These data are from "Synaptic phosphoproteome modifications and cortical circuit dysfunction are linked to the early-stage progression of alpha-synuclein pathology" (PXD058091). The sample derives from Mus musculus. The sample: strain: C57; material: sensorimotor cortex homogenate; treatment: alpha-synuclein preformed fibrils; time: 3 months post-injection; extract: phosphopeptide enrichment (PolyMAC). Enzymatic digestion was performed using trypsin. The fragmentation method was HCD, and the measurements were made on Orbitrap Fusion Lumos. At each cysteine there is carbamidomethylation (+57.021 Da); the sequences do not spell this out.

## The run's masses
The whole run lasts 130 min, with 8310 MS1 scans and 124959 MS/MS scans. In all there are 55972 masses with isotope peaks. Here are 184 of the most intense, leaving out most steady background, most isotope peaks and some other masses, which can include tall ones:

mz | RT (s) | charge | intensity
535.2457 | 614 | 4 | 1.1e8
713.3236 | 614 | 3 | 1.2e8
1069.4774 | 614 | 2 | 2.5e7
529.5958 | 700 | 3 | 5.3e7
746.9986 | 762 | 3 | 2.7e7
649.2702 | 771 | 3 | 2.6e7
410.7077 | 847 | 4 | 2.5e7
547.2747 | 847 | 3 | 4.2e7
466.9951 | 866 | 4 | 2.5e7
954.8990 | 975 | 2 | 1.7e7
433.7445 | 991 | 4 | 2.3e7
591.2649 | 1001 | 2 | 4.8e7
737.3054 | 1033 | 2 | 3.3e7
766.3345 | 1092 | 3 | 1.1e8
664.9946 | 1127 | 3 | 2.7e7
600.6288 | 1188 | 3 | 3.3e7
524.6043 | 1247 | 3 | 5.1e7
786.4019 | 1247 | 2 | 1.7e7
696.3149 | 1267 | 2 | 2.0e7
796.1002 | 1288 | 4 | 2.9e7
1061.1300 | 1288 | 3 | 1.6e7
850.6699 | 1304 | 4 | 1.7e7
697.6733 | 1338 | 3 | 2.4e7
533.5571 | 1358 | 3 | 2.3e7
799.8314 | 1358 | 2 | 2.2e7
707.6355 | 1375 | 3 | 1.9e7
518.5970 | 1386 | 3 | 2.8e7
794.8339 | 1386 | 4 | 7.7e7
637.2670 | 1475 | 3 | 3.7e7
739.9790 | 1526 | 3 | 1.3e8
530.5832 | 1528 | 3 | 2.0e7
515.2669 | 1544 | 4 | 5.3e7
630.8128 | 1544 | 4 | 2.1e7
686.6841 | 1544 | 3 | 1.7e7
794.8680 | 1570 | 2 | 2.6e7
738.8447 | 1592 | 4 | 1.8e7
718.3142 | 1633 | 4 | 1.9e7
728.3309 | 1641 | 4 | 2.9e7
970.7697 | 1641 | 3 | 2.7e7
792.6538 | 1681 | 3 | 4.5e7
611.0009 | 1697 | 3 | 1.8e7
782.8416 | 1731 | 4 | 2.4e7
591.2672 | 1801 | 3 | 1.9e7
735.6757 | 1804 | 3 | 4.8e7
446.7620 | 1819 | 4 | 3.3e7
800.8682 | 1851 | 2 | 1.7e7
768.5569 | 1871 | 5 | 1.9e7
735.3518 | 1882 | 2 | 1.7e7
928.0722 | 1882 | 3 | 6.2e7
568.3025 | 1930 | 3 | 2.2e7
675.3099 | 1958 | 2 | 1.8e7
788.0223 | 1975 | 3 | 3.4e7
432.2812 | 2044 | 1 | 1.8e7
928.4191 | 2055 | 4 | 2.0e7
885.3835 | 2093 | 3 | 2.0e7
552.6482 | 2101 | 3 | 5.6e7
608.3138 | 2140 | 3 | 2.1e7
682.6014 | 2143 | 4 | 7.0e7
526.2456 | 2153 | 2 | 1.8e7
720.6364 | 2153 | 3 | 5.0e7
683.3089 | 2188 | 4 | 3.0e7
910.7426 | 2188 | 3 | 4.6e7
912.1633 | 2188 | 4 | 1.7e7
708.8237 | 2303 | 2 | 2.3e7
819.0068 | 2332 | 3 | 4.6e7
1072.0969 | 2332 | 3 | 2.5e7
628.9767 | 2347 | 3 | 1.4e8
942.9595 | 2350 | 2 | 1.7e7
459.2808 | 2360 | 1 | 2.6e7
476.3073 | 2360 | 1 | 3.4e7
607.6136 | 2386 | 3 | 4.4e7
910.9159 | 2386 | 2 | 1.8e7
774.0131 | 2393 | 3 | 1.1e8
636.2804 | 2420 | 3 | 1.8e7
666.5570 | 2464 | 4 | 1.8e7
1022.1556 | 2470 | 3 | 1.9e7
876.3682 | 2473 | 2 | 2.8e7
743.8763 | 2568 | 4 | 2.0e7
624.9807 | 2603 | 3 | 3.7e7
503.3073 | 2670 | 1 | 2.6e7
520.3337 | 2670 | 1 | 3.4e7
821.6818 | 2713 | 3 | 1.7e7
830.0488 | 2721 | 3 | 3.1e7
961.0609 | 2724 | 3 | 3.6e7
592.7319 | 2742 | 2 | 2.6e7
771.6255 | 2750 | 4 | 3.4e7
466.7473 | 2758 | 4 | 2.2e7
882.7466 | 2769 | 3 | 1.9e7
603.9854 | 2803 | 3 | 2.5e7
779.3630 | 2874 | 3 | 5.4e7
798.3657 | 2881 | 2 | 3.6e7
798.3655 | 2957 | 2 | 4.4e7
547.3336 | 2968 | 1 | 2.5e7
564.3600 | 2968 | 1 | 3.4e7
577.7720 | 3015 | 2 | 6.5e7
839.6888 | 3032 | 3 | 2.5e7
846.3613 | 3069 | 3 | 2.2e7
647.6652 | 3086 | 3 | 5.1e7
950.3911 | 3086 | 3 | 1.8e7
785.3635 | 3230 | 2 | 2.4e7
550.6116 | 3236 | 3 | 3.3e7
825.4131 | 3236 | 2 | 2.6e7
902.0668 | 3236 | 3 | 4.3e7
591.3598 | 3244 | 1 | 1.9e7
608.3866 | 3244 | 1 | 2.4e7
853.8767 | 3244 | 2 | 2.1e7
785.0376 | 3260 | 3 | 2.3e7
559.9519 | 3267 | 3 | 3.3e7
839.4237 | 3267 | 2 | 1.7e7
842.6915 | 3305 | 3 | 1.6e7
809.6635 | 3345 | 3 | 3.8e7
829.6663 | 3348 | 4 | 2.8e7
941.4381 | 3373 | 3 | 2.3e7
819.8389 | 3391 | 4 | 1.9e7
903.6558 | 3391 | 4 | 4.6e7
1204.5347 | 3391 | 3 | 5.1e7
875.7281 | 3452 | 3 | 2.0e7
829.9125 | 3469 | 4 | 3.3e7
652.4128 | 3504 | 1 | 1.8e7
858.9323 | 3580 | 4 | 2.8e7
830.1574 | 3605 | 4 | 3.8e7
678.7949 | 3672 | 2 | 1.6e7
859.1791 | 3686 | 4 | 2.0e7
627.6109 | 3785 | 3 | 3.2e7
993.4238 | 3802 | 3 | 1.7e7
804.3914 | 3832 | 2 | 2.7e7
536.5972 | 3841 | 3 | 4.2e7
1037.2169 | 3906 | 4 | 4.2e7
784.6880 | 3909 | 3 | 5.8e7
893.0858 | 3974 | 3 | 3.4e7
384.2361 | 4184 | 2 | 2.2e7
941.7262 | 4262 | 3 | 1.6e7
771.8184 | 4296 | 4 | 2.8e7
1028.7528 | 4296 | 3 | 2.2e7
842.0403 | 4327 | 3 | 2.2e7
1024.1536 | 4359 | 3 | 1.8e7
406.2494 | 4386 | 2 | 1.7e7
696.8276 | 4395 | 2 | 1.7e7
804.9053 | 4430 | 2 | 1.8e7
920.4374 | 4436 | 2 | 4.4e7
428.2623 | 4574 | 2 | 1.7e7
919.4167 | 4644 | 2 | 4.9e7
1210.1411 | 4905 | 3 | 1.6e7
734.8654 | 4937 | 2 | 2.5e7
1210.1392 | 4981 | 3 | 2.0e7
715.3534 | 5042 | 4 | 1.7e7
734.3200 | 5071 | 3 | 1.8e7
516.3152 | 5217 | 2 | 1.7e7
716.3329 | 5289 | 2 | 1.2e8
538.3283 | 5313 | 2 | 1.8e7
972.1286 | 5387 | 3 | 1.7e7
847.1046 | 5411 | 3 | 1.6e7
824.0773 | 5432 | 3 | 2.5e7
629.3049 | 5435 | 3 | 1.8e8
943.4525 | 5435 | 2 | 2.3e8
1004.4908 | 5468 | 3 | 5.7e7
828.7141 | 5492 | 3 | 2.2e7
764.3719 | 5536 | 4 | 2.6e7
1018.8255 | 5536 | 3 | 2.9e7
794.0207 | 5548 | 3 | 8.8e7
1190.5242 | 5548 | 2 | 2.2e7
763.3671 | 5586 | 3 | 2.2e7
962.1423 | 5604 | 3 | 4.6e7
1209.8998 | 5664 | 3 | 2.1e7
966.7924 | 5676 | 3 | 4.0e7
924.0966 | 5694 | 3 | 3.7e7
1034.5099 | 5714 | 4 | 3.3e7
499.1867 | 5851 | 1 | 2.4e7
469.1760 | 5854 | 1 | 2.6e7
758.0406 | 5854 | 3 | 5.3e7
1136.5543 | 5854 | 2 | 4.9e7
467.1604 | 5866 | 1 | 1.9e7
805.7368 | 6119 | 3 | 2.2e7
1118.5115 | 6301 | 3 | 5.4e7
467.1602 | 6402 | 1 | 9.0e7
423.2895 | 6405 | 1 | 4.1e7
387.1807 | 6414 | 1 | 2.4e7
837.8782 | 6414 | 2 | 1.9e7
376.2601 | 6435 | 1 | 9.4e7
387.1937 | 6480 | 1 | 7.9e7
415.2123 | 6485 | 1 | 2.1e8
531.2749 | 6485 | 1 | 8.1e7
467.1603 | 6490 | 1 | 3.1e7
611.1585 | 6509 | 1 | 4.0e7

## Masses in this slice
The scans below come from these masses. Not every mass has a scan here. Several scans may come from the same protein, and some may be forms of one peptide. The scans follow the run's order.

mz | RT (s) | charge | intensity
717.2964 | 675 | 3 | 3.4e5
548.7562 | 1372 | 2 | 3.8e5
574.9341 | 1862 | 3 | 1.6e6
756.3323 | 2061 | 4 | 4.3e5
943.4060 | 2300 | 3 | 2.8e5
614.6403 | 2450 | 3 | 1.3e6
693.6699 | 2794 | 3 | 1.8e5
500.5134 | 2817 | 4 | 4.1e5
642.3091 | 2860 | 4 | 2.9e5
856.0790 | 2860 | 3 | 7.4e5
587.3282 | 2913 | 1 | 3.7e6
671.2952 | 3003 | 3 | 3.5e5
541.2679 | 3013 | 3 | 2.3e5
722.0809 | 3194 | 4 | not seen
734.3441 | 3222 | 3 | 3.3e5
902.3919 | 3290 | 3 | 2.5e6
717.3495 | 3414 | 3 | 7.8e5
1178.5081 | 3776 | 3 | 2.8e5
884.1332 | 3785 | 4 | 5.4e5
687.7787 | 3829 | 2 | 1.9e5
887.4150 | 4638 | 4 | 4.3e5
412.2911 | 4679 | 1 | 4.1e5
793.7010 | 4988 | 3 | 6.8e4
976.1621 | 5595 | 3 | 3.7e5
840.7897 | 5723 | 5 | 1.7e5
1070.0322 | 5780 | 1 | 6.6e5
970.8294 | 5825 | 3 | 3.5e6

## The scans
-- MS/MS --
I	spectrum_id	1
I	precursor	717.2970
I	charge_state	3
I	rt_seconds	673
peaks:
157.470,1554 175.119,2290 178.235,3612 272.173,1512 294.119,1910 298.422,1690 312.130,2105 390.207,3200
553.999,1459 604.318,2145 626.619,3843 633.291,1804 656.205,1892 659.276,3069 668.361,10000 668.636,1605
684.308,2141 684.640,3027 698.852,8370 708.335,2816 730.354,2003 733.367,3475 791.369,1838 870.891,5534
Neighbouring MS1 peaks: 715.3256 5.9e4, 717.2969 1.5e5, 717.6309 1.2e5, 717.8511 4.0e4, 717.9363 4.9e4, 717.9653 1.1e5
Marked peaks: y1 175.12 | y3 390.21 | y5 633.29 | y6 730.35 | y12^2+ 698.85 | y16^3+ 659.28 | b3 312.13 | y13-98^2+ 733.37 | y15-98^2+ 870.89 | b3-18 294.12 | b6-98 656.21 | p-98^3+ 684.64
Putative peptide: SSHCDS[+79.9663]PPRSQTPQDTNR - 0.90

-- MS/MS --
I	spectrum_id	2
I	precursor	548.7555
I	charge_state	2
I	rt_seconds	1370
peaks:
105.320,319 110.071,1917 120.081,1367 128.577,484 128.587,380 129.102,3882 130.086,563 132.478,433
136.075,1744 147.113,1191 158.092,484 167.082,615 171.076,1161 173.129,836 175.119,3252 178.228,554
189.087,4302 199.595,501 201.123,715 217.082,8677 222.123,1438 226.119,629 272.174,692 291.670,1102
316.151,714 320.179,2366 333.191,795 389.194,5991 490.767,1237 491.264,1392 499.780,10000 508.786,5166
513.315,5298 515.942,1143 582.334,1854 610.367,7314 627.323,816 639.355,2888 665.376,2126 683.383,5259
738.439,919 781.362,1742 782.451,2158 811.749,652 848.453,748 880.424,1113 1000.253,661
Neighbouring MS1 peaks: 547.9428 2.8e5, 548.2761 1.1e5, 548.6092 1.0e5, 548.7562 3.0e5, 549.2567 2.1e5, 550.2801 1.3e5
Marked peaks: y1 175.12 | y4 513.32 | y6 781.36 | y7 880.42 | b2 217.08 | b3 316.15 | y1-17 158.09 | y5-98 582.33 | y5-98^2+ 291.67 | y6-98 683.38 | y7-98 782.45 | a2 189.09
Putative peptide: SEVTS[+79.9663]PIQR - 0.98

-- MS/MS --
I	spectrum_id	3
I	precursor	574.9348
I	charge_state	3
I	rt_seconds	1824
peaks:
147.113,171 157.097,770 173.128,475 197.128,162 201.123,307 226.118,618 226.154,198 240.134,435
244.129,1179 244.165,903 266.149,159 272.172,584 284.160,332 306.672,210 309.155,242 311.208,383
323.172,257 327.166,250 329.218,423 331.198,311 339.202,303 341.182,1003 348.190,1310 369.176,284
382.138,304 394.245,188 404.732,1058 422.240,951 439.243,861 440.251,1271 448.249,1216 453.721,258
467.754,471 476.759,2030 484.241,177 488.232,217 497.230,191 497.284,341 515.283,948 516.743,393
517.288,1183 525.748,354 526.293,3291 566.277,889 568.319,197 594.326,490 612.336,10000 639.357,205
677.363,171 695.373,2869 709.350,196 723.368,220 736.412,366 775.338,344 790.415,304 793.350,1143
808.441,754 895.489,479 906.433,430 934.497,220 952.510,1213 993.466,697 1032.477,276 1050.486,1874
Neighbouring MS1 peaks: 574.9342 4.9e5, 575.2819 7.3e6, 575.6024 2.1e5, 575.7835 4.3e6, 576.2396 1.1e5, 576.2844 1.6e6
Marked peaks: y2 272.17 | y4 497.28 | y5 568.32 | y6 639.36 | y7 736.41
Putative peptide: ENPPS[+79.9663]PPTSPAAPQPR - 0.50; else ENPPSPPTS[+79.9663]PAAPQPR - 0.35; else ENPPSPPT[+79.9663]SPAAPQPR - 0.05

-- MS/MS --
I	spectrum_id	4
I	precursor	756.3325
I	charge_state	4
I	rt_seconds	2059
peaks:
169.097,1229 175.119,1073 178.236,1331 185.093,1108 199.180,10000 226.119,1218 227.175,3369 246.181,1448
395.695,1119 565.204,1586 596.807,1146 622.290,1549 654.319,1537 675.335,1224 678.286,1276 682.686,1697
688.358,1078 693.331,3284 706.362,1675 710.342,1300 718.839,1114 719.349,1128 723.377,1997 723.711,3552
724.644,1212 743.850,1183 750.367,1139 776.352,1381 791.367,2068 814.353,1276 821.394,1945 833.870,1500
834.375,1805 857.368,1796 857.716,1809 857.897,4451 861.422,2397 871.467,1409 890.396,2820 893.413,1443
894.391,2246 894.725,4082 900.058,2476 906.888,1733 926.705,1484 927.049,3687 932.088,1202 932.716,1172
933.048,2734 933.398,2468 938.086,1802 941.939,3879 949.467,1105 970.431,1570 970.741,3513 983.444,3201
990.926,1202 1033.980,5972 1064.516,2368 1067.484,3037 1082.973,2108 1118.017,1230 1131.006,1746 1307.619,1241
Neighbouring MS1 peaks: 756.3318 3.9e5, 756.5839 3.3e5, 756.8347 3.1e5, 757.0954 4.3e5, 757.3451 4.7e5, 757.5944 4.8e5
Marked peaks: y2 246.18 | y6 706.36 | y7 821.39 | y9 1064.52 | y10^2+ 596.81 | y11 1307.62 | y11^2+ 654.32 | y12^2+ 718.84 | y13^2+ 776.35 | y14^2+ 833.87 | y15^2+ 890.40 | y17^2+ 983.44 | y19^2+ 1067.48 | y25^3+ 932.72 | b2 227.18 | y6-18 688.36 | b8-98 791.37 | a2 199.18 | int. PAG 226.12 | y14^2+ isotope 834.38 | y25^3+ isotope 933.05
Putative peptide: ILEGDHGS[+79.9663]PAGEIDDEDKDKDETETVK - 0.99

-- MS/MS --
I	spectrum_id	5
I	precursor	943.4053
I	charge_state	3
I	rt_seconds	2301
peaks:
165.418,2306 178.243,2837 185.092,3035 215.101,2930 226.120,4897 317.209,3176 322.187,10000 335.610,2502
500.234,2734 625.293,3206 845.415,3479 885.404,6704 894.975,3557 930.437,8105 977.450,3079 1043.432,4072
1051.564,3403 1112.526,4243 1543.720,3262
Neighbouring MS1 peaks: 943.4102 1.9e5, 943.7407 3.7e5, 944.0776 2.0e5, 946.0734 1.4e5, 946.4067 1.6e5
Marked peaks: y2 322.19 | y5 625.29 | y8 930.44 | b2 215.10 | y9-98^2+ 500.23 | y10-98 1112.53 | y14-98 1543.72 | int. SP 185.09 | int. PQ 226.12
Putative peptide: VDSSTNSSPSPQQSESLS[+79.9663]PAHTSDFR - 0.80

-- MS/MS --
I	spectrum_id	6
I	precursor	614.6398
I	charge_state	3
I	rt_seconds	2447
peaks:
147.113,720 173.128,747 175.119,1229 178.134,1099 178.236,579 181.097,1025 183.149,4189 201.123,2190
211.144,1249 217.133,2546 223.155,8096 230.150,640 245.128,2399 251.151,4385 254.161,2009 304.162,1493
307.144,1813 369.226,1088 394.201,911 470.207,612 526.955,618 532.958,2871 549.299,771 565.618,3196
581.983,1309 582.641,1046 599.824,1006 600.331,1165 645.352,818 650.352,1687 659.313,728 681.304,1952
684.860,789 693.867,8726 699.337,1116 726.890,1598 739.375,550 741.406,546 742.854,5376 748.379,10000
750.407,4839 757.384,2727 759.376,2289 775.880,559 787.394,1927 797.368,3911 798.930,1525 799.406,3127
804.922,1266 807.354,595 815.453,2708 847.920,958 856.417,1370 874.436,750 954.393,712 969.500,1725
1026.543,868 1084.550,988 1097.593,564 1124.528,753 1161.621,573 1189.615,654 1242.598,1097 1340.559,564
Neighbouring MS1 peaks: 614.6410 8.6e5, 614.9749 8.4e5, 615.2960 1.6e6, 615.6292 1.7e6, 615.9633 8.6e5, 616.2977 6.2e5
Marked peaks: y1 175.12 | y2 304.16 | y6 787.39 | y6^2+ 394.20 | y7 954.39 | y11^2+ 699.34 | y12^2+ 742.85 | y14^2+ 847.92 | y14^3+ 565.62 | b2 245.13 | y7-98 856.42 | y8-98 969.50 | y9-98 1097.59 | y9-98^2+ 549.30 | y10-98^2+ 599.82 | y11-98^2+ 650.35 | y12-98^2+ 693.87 | y13-98^2+ 750.41 | y14-98^2+ 798.93 | a2 217.13 | p-98^3+ 581.98 | y10-98^2+ isotope 600.33
Putative peptide: FPISTTKIS[+79.9663]PKEEER - 0.99

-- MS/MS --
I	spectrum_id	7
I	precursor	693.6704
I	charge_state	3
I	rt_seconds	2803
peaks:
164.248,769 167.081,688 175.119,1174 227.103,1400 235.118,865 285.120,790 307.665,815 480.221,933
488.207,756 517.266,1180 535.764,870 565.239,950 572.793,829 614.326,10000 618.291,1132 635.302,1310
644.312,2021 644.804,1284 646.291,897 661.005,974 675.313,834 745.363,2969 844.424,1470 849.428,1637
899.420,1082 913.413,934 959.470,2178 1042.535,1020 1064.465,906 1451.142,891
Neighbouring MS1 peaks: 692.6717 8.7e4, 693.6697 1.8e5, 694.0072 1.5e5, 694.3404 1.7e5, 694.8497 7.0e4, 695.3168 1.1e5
Marked peaks: y1 175.12 | y4 517.27 | y5 614.33 | y5^2+ 307.67 | y6 745.36 | y7 844.42 | y8 959.47 | y10^2+ 572.79 | b11^2+ 618.29 | y9-17^2+ 535.76 | b3-98 285.12 | b9-17^2+ 488.21 | p-98^3+ 661.01 | int. PE 227.10
Putative peptide: SNT[+79.9663]PIKVDGKDVMPEVNR - 0.50; else S[+79.9663]NTPIKVDGKDVMPEVNR - 0.35

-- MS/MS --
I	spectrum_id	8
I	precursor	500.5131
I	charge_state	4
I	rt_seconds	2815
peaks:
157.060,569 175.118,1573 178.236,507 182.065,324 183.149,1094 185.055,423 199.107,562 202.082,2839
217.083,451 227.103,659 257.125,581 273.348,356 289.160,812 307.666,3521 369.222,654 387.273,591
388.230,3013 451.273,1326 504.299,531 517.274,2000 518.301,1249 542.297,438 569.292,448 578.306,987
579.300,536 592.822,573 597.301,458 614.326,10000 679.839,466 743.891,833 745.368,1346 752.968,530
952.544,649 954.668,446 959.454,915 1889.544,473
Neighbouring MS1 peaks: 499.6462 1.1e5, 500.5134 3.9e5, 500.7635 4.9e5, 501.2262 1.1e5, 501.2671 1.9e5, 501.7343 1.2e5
Marked peaks: y1 175.12 | y2 289.16 | y3 388.23 | y4 517.27 | y5 614.33 | y5^2+ 307.67 | y6 745.37 | y8 959.45 | y12^2+ 679.84 | y13^2+ 743.89 | b2 202.08 | b11^2+ 578.31 | y5-17 597.30 | b2-17 185.06 | b11-18^2+ 569.29 | int. TP 199.11 | int. PE 227.10
Putative peptide: SNTPIKVDGKDVMPEVNR - 0.99

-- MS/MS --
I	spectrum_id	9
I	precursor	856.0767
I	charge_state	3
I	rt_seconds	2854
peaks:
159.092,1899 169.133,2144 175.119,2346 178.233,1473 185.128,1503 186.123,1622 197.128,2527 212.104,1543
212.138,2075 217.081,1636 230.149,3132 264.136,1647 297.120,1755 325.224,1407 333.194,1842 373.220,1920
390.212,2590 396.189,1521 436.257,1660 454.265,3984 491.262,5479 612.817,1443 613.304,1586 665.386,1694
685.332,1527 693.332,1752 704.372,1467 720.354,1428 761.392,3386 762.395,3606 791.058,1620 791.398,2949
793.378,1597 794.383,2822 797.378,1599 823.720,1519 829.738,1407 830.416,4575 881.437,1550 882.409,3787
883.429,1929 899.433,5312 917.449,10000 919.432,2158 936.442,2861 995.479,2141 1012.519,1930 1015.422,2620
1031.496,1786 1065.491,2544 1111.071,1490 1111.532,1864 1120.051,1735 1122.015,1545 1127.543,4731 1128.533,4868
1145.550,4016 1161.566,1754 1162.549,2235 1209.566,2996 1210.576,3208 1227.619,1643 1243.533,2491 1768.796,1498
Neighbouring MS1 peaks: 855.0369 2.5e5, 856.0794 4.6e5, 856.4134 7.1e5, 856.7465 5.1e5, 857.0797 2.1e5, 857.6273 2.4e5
Marked peaks: y2 333.19 | y3 390.21 | y4 491.26 | y7 704.37 | y8 761.39 | y10 1015.42 | y12 1243.53 | b2 230.15 | b11^2+ 612.82 | y9-98 830.42 | y10-98 917.45 | y12-98 1145.55 | y22-98^2+ 1120.05 | b2-18 212.14 | b23-98^2+ 1161.57 | int. PVK 325.22 | int. PVKE 454.27 | Imm-W 159.09
Putative peptide: KTPVKEPNSENVDISS[+79.9663]GGGVTGWK - 0.85; else KTPVKEPNSENVDIS[+79.9663]SGGGVTGWK - 0.05

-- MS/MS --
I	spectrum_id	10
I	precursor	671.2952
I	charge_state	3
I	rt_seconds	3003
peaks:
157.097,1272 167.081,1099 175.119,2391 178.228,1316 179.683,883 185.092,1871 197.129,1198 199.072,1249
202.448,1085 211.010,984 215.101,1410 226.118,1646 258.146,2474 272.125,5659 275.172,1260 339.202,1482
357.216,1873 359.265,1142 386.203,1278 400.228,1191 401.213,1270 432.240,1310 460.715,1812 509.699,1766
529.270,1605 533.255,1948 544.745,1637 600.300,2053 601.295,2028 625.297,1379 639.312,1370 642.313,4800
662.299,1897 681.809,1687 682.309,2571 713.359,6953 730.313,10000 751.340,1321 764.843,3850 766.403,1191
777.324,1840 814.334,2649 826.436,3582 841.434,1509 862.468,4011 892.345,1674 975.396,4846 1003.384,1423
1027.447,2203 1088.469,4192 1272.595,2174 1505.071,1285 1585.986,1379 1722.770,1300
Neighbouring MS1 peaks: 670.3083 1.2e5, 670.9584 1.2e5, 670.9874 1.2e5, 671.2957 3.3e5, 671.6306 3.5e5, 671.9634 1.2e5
Marked peaks: y2 275.17 | y4 533.26 | y5 662.30 | y6 777.32 | y7 892.35 | b2 185.09 | b5^2+ 272.13 | b6 642.31 | b7 713.36 | b8 826.44 | y2-17 258.15 | y3-18 386.20 | y8-98 975.40 | y9-98 1088.47 | y9-98^2+ 544.75 | y10-98^2+ 601.30 | y11-98 1272.60 | b2-18 167.08 | a2 157.10
Putative peptide: [+42.0106]-AADDKVAILT[+79.9663]DDEEEQK - 0.99

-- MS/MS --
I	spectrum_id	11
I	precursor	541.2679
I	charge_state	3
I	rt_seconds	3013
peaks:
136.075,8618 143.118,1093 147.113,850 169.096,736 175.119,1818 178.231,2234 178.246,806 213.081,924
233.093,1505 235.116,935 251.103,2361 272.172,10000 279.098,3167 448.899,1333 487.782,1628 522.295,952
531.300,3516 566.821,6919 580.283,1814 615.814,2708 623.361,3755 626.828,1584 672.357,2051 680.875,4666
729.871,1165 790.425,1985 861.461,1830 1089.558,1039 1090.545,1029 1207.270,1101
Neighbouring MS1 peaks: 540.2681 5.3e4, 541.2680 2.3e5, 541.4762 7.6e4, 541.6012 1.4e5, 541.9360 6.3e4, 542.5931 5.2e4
Marked peaks: y1 175.12 | y2 272.17 | y10^2+ 580.28 | y11^2+ 615.81 | y12^2+ 672.36 | y13^2+ 729.87 | b2 279.10 | y9-98^2+ 487.78 | y10-98^2+ 531.30 | y11-98^2+ 566.82 | y12-98^2+ 623.36 | y13-98^2+ 680.88 | b12-98^2+ 626.83 | a2 251.10 | Imm-Y 136.08
Putative peptide: YDLASHLGIRGS[+79.9663]PR - 0.99

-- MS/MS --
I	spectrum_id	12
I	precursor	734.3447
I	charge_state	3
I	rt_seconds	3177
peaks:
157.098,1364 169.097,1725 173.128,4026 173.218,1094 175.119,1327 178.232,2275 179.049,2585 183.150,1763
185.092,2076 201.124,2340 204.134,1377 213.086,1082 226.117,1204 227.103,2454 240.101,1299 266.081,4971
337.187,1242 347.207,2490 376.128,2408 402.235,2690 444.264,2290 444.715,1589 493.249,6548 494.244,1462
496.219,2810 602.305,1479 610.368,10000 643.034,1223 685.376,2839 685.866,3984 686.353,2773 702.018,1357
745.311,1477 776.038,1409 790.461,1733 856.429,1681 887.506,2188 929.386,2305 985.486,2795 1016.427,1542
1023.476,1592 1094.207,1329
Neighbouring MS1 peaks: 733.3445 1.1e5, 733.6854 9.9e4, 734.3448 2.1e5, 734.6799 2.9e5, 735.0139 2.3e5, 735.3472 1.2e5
Marked peaks: y1 175.12 | y5 610.37 | y8 985.49 | y8^2+ 493.25 | b2 201.12 | y6-98^2+ 347.21 | y7-98 790.46 | y8-98 887.51 | y8-98^2+ 444.26 | a2 173.13 | int. PPT[+79.9663] 376.13
Putative peptide: SLSPSPDSSTAADPPT[+79.9663]PPQLR - 0.90

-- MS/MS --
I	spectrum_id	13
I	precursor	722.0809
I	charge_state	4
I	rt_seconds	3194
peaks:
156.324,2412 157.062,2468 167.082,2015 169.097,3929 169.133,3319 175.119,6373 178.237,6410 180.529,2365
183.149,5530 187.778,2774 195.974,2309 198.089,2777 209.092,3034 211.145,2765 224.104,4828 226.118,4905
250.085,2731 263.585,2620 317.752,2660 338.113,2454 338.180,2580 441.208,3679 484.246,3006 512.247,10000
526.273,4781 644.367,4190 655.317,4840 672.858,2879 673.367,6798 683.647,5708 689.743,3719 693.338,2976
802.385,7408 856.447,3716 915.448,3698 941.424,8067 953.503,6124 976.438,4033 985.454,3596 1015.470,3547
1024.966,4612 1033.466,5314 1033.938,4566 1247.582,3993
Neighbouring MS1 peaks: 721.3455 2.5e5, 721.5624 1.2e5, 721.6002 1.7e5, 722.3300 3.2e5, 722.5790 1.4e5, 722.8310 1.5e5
Marked peaks: y1 175.12 | y4 526.27 | y5 655.32 | y6 802.39 | y11 1247.58 | y18^2+ 1033.94 | b2 169.10 | b5 441.21 | b6 512.25 | y17-98^2+ 941.42 | b21-18^2+ 1033.47 | int. GAP 226.12
Putative peptide: APQSGAPLPSS[+79.9663]GNEQHSSASIFEHVDR - 0.30; else APQSGAPLPSSGNEQHSS[+79.9663]ASIFEHVDR - 0.25; else APQSGAPLPSSGNEQHS[+79.9663]SASIFEHVDR - 0.20; else APQSGAPLPSSGNEQHSSAS[+79.9663]IFEHVDR - 0.10

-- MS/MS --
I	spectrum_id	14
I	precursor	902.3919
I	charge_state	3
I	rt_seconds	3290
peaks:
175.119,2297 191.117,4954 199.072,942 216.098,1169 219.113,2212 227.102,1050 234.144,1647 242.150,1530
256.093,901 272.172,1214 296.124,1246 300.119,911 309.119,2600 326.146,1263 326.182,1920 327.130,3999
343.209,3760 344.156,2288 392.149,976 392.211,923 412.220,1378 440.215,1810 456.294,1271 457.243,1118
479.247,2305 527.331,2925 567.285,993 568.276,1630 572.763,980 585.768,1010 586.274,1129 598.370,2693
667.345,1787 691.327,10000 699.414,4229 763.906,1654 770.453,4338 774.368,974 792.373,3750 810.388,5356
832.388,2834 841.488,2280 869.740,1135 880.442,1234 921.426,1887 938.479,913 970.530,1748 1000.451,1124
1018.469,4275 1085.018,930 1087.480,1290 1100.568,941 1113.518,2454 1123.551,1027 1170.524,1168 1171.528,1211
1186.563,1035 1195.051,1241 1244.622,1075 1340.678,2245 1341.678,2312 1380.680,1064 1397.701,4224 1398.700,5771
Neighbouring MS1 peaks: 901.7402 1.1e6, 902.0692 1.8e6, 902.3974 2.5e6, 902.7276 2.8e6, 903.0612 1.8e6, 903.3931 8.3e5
Marked peaks: y2 234.14 | y4 392.21 | y5 479.25 | y7 691.33 | y8 792.37 | y9 921.43 | y10 1018.47 | b2 216.10 | b3 344.16 | b4 457.24 | y8-18 774.37 | y10-18 1000.45 | y11-98 1087.48 | b2-17 199.07 | b3-18 326.15 | b3-17 327.13 | b4-17 440.22 | b5-18 567.29 | b5-17 568.28 | b6-17 667.35 | int. PDS 300.12
Putative peptide: QSQIQVFEDGADTTS[+79.9663]PETPDSSASK - 0.85

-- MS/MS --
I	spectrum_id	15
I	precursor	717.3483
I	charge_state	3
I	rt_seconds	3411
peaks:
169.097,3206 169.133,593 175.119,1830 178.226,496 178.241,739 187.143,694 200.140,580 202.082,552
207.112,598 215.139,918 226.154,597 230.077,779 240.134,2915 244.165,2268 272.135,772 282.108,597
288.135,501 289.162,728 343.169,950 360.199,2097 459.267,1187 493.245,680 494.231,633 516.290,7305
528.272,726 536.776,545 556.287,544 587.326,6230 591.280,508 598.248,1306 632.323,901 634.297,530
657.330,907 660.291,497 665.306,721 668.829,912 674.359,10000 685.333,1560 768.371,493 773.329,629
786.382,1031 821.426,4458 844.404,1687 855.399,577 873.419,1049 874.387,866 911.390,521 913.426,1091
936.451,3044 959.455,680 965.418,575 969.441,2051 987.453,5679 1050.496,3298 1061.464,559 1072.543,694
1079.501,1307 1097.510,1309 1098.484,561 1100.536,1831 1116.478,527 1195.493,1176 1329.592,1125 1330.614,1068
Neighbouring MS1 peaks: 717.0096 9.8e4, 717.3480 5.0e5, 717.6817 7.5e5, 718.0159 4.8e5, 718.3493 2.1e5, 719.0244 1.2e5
Marked peaks: y1 175.12 | y2 289.16 | y3 360.20 | y4 459.27 | y5 516.29 | y6 587.33 | y7 674.36 | y8 821.43 | y9 936.45 | y10 1050.50 | b2 215.14 | b5 556.29 | b6 685.33 | b6^2+ 343.17 | b7 786.38 | b9 987.45 | b9^2+ 494.23 | b10 1100.54 | b12^2+ 665.31 | y2-17 272.14 | y7-17 657.33 | b7-18 768.37 | b8-18 855.40 | b9-18 969.44 | a2 187.14 | a3 244.17 | a9 959.46 | a10 1072.54 | int. SN 202.08 | int. ND 230.08
Putative peptide: LTGFHETSNINDFSAGVANR - 0.99

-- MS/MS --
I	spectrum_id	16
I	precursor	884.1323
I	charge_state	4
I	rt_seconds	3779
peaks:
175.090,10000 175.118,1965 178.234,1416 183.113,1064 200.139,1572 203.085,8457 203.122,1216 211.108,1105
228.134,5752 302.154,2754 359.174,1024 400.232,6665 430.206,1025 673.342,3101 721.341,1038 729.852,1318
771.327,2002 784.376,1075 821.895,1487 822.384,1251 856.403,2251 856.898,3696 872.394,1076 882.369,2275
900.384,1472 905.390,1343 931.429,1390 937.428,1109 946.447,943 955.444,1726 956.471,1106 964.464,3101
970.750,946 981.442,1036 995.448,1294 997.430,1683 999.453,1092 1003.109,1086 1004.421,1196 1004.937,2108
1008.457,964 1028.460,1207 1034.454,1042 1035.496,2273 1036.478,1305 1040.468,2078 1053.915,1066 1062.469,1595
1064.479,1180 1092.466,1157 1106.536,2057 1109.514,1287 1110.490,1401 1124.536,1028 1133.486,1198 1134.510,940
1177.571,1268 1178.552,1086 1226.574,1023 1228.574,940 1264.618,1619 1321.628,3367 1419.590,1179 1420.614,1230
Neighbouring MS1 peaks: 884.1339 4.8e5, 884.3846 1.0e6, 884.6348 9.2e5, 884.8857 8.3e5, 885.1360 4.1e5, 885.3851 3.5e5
Marked peaks: y1 175.12 | y3 400.23 | y6 771.33 | y9 1133.49 | y13 1419.59 | b2 203.09 | b3 302.15 | b4 430.21 | y6-98 673.34 | y8-98 964.46 | y9-98 1035.50 | y10-98 1106.54 | y11-98 1177.57 | y12-98 1264.62 | y13-98 1321.63 | y14-98^2+ 729.85 | y16-98^2+ 821.90 | y17-98^2+ 905.39 | y19-98^2+ 1004.42 | a2 175.09 | int. VQ-28 200.14 | int. VQ 228.13 | int. MVQ 359.17
Putative peptide: AMVQVSDQTMHSIPTS[+79.9663]PSHGSAAAYQGFS[+79.9663]PQR - 0.90

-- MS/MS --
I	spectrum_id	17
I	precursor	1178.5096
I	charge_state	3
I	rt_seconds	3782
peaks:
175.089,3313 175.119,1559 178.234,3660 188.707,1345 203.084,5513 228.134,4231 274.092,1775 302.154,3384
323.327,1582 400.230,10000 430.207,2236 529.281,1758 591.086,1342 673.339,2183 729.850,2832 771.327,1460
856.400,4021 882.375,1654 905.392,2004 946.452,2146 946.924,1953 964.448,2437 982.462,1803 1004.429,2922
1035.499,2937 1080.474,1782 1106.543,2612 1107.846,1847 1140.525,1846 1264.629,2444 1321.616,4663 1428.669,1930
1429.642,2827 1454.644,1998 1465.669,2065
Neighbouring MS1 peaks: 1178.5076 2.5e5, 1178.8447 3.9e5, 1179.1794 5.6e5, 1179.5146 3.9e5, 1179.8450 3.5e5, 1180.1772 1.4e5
The same neutral mass as scan 16, in a different charge state and at about the same time. Shared peaks include that scan's b2, b3, b4, y1, y3 and y6.
Marked peaks: y1 175.12 | y3 400.23 | y6 771.33 | b2 203.08 | b3 302.15 | b4 430.21 | b5 529.28 | b13 1428.67 | y6-98 673.34 | y8-98 964.45 | y9-98 1035.50 | y10-98 1106.54 | y12-98 1264.63 | y13-98 1321.62 | y14-98^2+ 729.85 | y17-98^2+ 905.39 | y19-98^2+ 1004.43 | a2 175.09 | int. VQ 228.13
Putative peptide: AMVQVSDQTMHSIPTS[+79.9663]PSHGSAAAYQGFS[+79.9663]PQR - 0.75; else AMVQVSDQTMHSIPTSPS[+79.9663]HGSAAAYQGFS[+79.9663]PQR - 0.10

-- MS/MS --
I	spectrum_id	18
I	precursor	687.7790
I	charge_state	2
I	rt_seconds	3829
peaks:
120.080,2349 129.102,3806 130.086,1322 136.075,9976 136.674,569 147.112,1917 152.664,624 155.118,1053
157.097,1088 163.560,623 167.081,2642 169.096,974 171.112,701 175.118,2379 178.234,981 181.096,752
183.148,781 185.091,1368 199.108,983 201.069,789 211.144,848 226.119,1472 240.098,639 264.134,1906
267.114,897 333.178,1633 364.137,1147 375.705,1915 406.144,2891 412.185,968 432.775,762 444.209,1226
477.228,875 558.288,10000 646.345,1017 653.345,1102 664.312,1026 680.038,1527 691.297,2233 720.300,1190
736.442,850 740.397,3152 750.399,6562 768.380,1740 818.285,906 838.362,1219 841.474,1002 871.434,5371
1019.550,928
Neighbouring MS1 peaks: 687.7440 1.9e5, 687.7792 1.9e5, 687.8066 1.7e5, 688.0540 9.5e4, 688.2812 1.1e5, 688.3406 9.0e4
Marked peaks: y1 147.11 | y3 333.18 | y5 558.29 | y7 838.36 | b3 406.14 | y1-18 129.10 | y1-17 130.09 | y4-17 444.21 | y7-98 740.40 | y8-98 871.43 | int. LP-28 183.15 | int. LP 211.14 | int. PQ 226.12 | int. PQGE 412.19 | Imm-Y 136.08
Putative peptide: [-17.0265]-QMYMS[+79.9663]LPQGEK - 0.99

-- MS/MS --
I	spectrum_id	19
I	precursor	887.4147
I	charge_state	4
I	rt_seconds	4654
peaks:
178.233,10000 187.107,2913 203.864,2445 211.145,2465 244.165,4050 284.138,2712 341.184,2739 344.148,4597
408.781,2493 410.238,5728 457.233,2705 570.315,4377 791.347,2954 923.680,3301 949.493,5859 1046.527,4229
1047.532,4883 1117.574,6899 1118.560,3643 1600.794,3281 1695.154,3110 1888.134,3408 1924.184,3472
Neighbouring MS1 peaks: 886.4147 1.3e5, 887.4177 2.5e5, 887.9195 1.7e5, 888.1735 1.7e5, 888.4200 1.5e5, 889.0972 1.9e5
Marked peaks: y2 244.17 | b3 344.15 | b4 457.23 | b5 570.32 | b8 949.49 | b10 1117.57 | y4-98 410.24 | y7-98^2+ 341.18 | int. PL 211.15
Putative peptide: DDILIIHEPAPLPGPVKDHTT[+79.9663]PSENGDVPS[+79.9663]PK at M+1 - 0.55; else DDILIIHEPAPLPGPVKDHT[+79.9663]TPSENGDVPS[+79.9663]PK at M+1 - 0.15; else DDILIIHEPAPLPGPVKDHTTPS[+79.9663]ENGDVPS[+79.9663]PK at M+1 - 0.15

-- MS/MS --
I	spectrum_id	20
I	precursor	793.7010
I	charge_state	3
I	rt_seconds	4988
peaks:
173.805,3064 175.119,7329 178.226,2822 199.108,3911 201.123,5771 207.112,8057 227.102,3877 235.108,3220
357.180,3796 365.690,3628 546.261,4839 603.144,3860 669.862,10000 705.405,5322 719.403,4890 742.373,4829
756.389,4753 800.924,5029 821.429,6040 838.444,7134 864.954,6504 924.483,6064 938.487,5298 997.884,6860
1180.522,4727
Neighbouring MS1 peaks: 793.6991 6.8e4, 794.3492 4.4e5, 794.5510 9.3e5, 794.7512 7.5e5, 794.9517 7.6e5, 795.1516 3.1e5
Marked peaks: no assignments
Putative peptide: no confident match

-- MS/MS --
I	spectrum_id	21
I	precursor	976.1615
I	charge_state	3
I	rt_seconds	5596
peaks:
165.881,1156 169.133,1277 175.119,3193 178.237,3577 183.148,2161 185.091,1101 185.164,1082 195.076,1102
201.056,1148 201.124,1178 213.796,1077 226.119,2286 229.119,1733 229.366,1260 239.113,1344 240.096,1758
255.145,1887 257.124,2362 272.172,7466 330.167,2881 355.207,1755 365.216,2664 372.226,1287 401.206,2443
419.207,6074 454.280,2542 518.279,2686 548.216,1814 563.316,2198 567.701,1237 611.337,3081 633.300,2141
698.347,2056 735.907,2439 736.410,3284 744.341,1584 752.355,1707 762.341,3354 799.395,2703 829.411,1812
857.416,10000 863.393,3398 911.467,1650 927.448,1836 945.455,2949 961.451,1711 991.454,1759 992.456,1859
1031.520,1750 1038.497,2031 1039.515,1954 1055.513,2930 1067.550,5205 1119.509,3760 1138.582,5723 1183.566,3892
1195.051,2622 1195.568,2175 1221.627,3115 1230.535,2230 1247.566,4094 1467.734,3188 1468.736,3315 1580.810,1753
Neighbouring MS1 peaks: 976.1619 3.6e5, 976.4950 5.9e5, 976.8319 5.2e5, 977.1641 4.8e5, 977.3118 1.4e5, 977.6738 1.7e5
Marked peaks: y1 175.12 | y2 272.17 | y3 419.21 | y4 518.28 | y5 633.30 | y6 762.34 | y7 863.39 | y8 991.45 | y9 1119.51 | y10 1247.57 | b8 857.42 | b10 1067.55 | b11 1138.58 | b14 1467.73 | y2-17 255.15 | y3-64 355.21 | y4-64 454.28 | y6-64 698.35 | y6-18 744.34 | y7-64 799.40 | y8-64 927.45 | y9-64 1055.51 | y10-64 1183.57 | y10-17 1230.54 | b6-98 563.32 | b12-18 1221.63 | a2 183.15 | int. PS 185.09 | int. ID-28 201.12 | int. ID 229.12 | int. QQ 257.12 | int. TID 330.17 | int. ATID 401.21 | int. PIATID 611.34 | y8 isotope 992.46 | b14 isotope 1468.74
Putative peptide: IPVPSS[+79.9663]PVPIATIDLVQQQTEDVM[+15.9949]PR - 0.65; else IPVPS[+79.9663]SPVPIATIDLVQQQTEDVM[+15.9949]PR - 0.30

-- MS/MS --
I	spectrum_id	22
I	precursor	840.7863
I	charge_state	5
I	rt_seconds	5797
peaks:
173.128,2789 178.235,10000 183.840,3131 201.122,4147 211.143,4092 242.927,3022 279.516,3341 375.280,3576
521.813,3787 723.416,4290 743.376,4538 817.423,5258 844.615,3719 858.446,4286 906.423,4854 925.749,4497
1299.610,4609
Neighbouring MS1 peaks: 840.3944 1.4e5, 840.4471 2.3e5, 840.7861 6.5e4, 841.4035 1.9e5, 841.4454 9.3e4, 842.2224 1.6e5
Marked peaks: no assignments
Putative peptide: no confident match

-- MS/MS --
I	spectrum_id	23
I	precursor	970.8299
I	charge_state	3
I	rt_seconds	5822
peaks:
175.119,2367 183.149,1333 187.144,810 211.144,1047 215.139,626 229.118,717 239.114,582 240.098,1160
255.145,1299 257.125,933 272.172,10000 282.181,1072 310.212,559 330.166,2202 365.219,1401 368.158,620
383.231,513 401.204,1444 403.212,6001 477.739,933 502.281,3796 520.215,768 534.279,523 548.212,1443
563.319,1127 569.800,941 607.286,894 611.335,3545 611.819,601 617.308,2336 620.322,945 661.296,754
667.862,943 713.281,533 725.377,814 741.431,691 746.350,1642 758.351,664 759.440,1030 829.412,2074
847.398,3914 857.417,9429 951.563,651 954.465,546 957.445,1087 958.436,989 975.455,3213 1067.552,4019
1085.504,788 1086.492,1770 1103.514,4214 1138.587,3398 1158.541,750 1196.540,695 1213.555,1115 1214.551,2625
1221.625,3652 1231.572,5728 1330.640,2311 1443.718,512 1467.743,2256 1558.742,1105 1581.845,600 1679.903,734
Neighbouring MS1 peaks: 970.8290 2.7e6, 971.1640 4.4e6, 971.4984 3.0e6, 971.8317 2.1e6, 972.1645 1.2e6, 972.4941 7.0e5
Marked peaks: y1 175.12 | y2 272.17 | y3 403.21 | y4 502.28 | y5 617.31 | y6 746.35 | y7 847.40 | y8 975.46 | y9 1103.51 | y10 1231.57 | y11 1330.64 | y12 1443.72 | y13 1558.74 | b2 211.14 | b3 310.21 | b6 661.30 | b7 758.35 | b8 857.42 | b9 954.47 | b10 1067.55 | b11 1138.59 | b14 1467.74 | b16 1679.90 | y2-17 255.15 | y8-18 957.45 | y8-17 958.44 | y9-18 1085.50 | y9-17 1086.49 | y10-18 1213.56 | y10-17 1214.55 | y10-18^2+ 607.29 | b6-98 563.32 | b8-98 759.44 | b12-18 1221.63 | a2 183.15 | int. TI-28 187.14 | int. TI 215.14 | int. ID 229.12 | int. QQ 257.13 | int. PIA 282.18 | int. TID 330.17 | int. PIAT 383.23 | int. ATID 401.20 | int. PVPSS[+79.9663] 548.21
Putative peptide: IPVPSS[+79.9663]PVPIATIDLVQQQTEDVMPR - 0.70; else IPVPS[+79.9663]SPVPIATIDLVQQQTEDVMPR - 0.30

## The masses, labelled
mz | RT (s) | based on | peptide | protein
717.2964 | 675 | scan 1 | SSHCDS[+79.9663]PPRSQTPQDTNR | Bnip3
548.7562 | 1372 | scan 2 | SEVTS[+79.9663]PIQR | Plekha5
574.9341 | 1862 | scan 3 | ENPPS[+79.9663]PPTSPAAPQPR (site uncertain) | Sfr1
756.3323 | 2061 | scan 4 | ILEGDHGS[+79.9663]PAGEIDDEDKDKDETETVK | Pcm1
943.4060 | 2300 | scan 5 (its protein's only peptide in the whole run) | VDSSTNSSPSPQQSESLS[+79.9663]PAHTSDFR (uncertain) | Bcl7b, if the peptide is right (rests on one peptide)
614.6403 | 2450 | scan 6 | FPISTTKIS[+79.9663]PKEEER | Ppp1r12a
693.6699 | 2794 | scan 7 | SNT[+79.9663]PIKVDGKDVMPEVNR (site uncertain) | Gpi
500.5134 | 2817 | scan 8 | SNTPIKVDGKDVMPEVNR | Gpi
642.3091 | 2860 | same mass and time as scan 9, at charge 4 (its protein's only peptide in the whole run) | KTPVKEPNSENVDISS[+79.9663]GGGVTGWK (site uncertain) | Rab10 (rests on one peptide)
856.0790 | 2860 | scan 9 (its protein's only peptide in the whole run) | KTPVKEPNSENVDISS[+79.9663]GGGVTGWK (site uncertain) | Rab10 (rests on one peptide)
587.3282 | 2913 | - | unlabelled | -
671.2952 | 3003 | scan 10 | [+42.0106]-AADDKVAILT[+79.9663]DDEEEQK | Mfsd6
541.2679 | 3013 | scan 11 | YDLASHLGIRGS[+79.9663]PR | Mtcl3
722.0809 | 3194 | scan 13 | APQSGAPLPSS[+79.9663]GNEQHSSASIFEHVDR (site uncertain) | Kiaa1549
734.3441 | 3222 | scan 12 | SLSPSPDSSTAADPPT[+79.9663]PPQLR | Plekha5
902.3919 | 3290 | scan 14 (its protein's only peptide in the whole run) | QSQIQVFEDGADTTS[+79.9663]PETPDSSASK | Dctn1 (rests on one peptide)
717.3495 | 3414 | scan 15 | LTGFHETSNINDFSAGVANR | Glul
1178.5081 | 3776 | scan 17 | AMVQVSDQTMHSIPTS[+79.9663]PSHGSAAAYQGFS[+79.9663]PQR (site uncertain) | Plekha5
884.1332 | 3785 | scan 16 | AMVQVSDQTMHSIPTS[+79.9663]PSHGSAAAYQGFS[+79.9663]PQR | Plekha5
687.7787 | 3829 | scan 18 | [-17.0265]-QMYMS[+79.9663]LPQGEK | Glul
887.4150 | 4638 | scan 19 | DDILIIHEPAPLPGPVKDHTT[+79.9663]PSENGDVPS[+79.9663]PK at M+1 (site uncertain) | Kiaa1549
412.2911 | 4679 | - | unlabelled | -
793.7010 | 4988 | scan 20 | unlabelled | -
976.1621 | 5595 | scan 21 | IPVPSS[+79.9663]PVPIATIDLVQQQTEDVM[+15.9949]PR (site uncertain) | Mfsd6
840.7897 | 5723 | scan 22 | unlabelled | -
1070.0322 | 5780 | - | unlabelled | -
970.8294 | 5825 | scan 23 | IPVPSS[+79.9663]PVPIATIDLVQQQTEDVMPR (site uncertain) | Mfsd6

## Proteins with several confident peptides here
- Scans 2, 12, 16 and 17: 3 peptides of Pleckstrin homology domain containing, family A member 5 (Plekha5, E9Q6H8). These scans cover residues 535-566, 570-578 and 1241-1261 of its 1269 residues.
- Scans 10, 21 and 23: 2 peptides of Major facilitator superfamily domain-containing protein 6 (Mfsd6, Q8CBH5). These scans cover residues 2-18 and 642-667 of its 775 residues.
- Scans 13 and 19: 2 peptides of UPF0606 protein KIAA1549 (Kiaa1549, Q68FD9). These scans cover residues 1355-1386 and 1434-1460 of its 1940 residues.
- Scans 15 and 18: 2 peptides of Glutamine synthetase (Glul, P15105). These scans cover residues 15-25 and 300-319 of its 373 residues.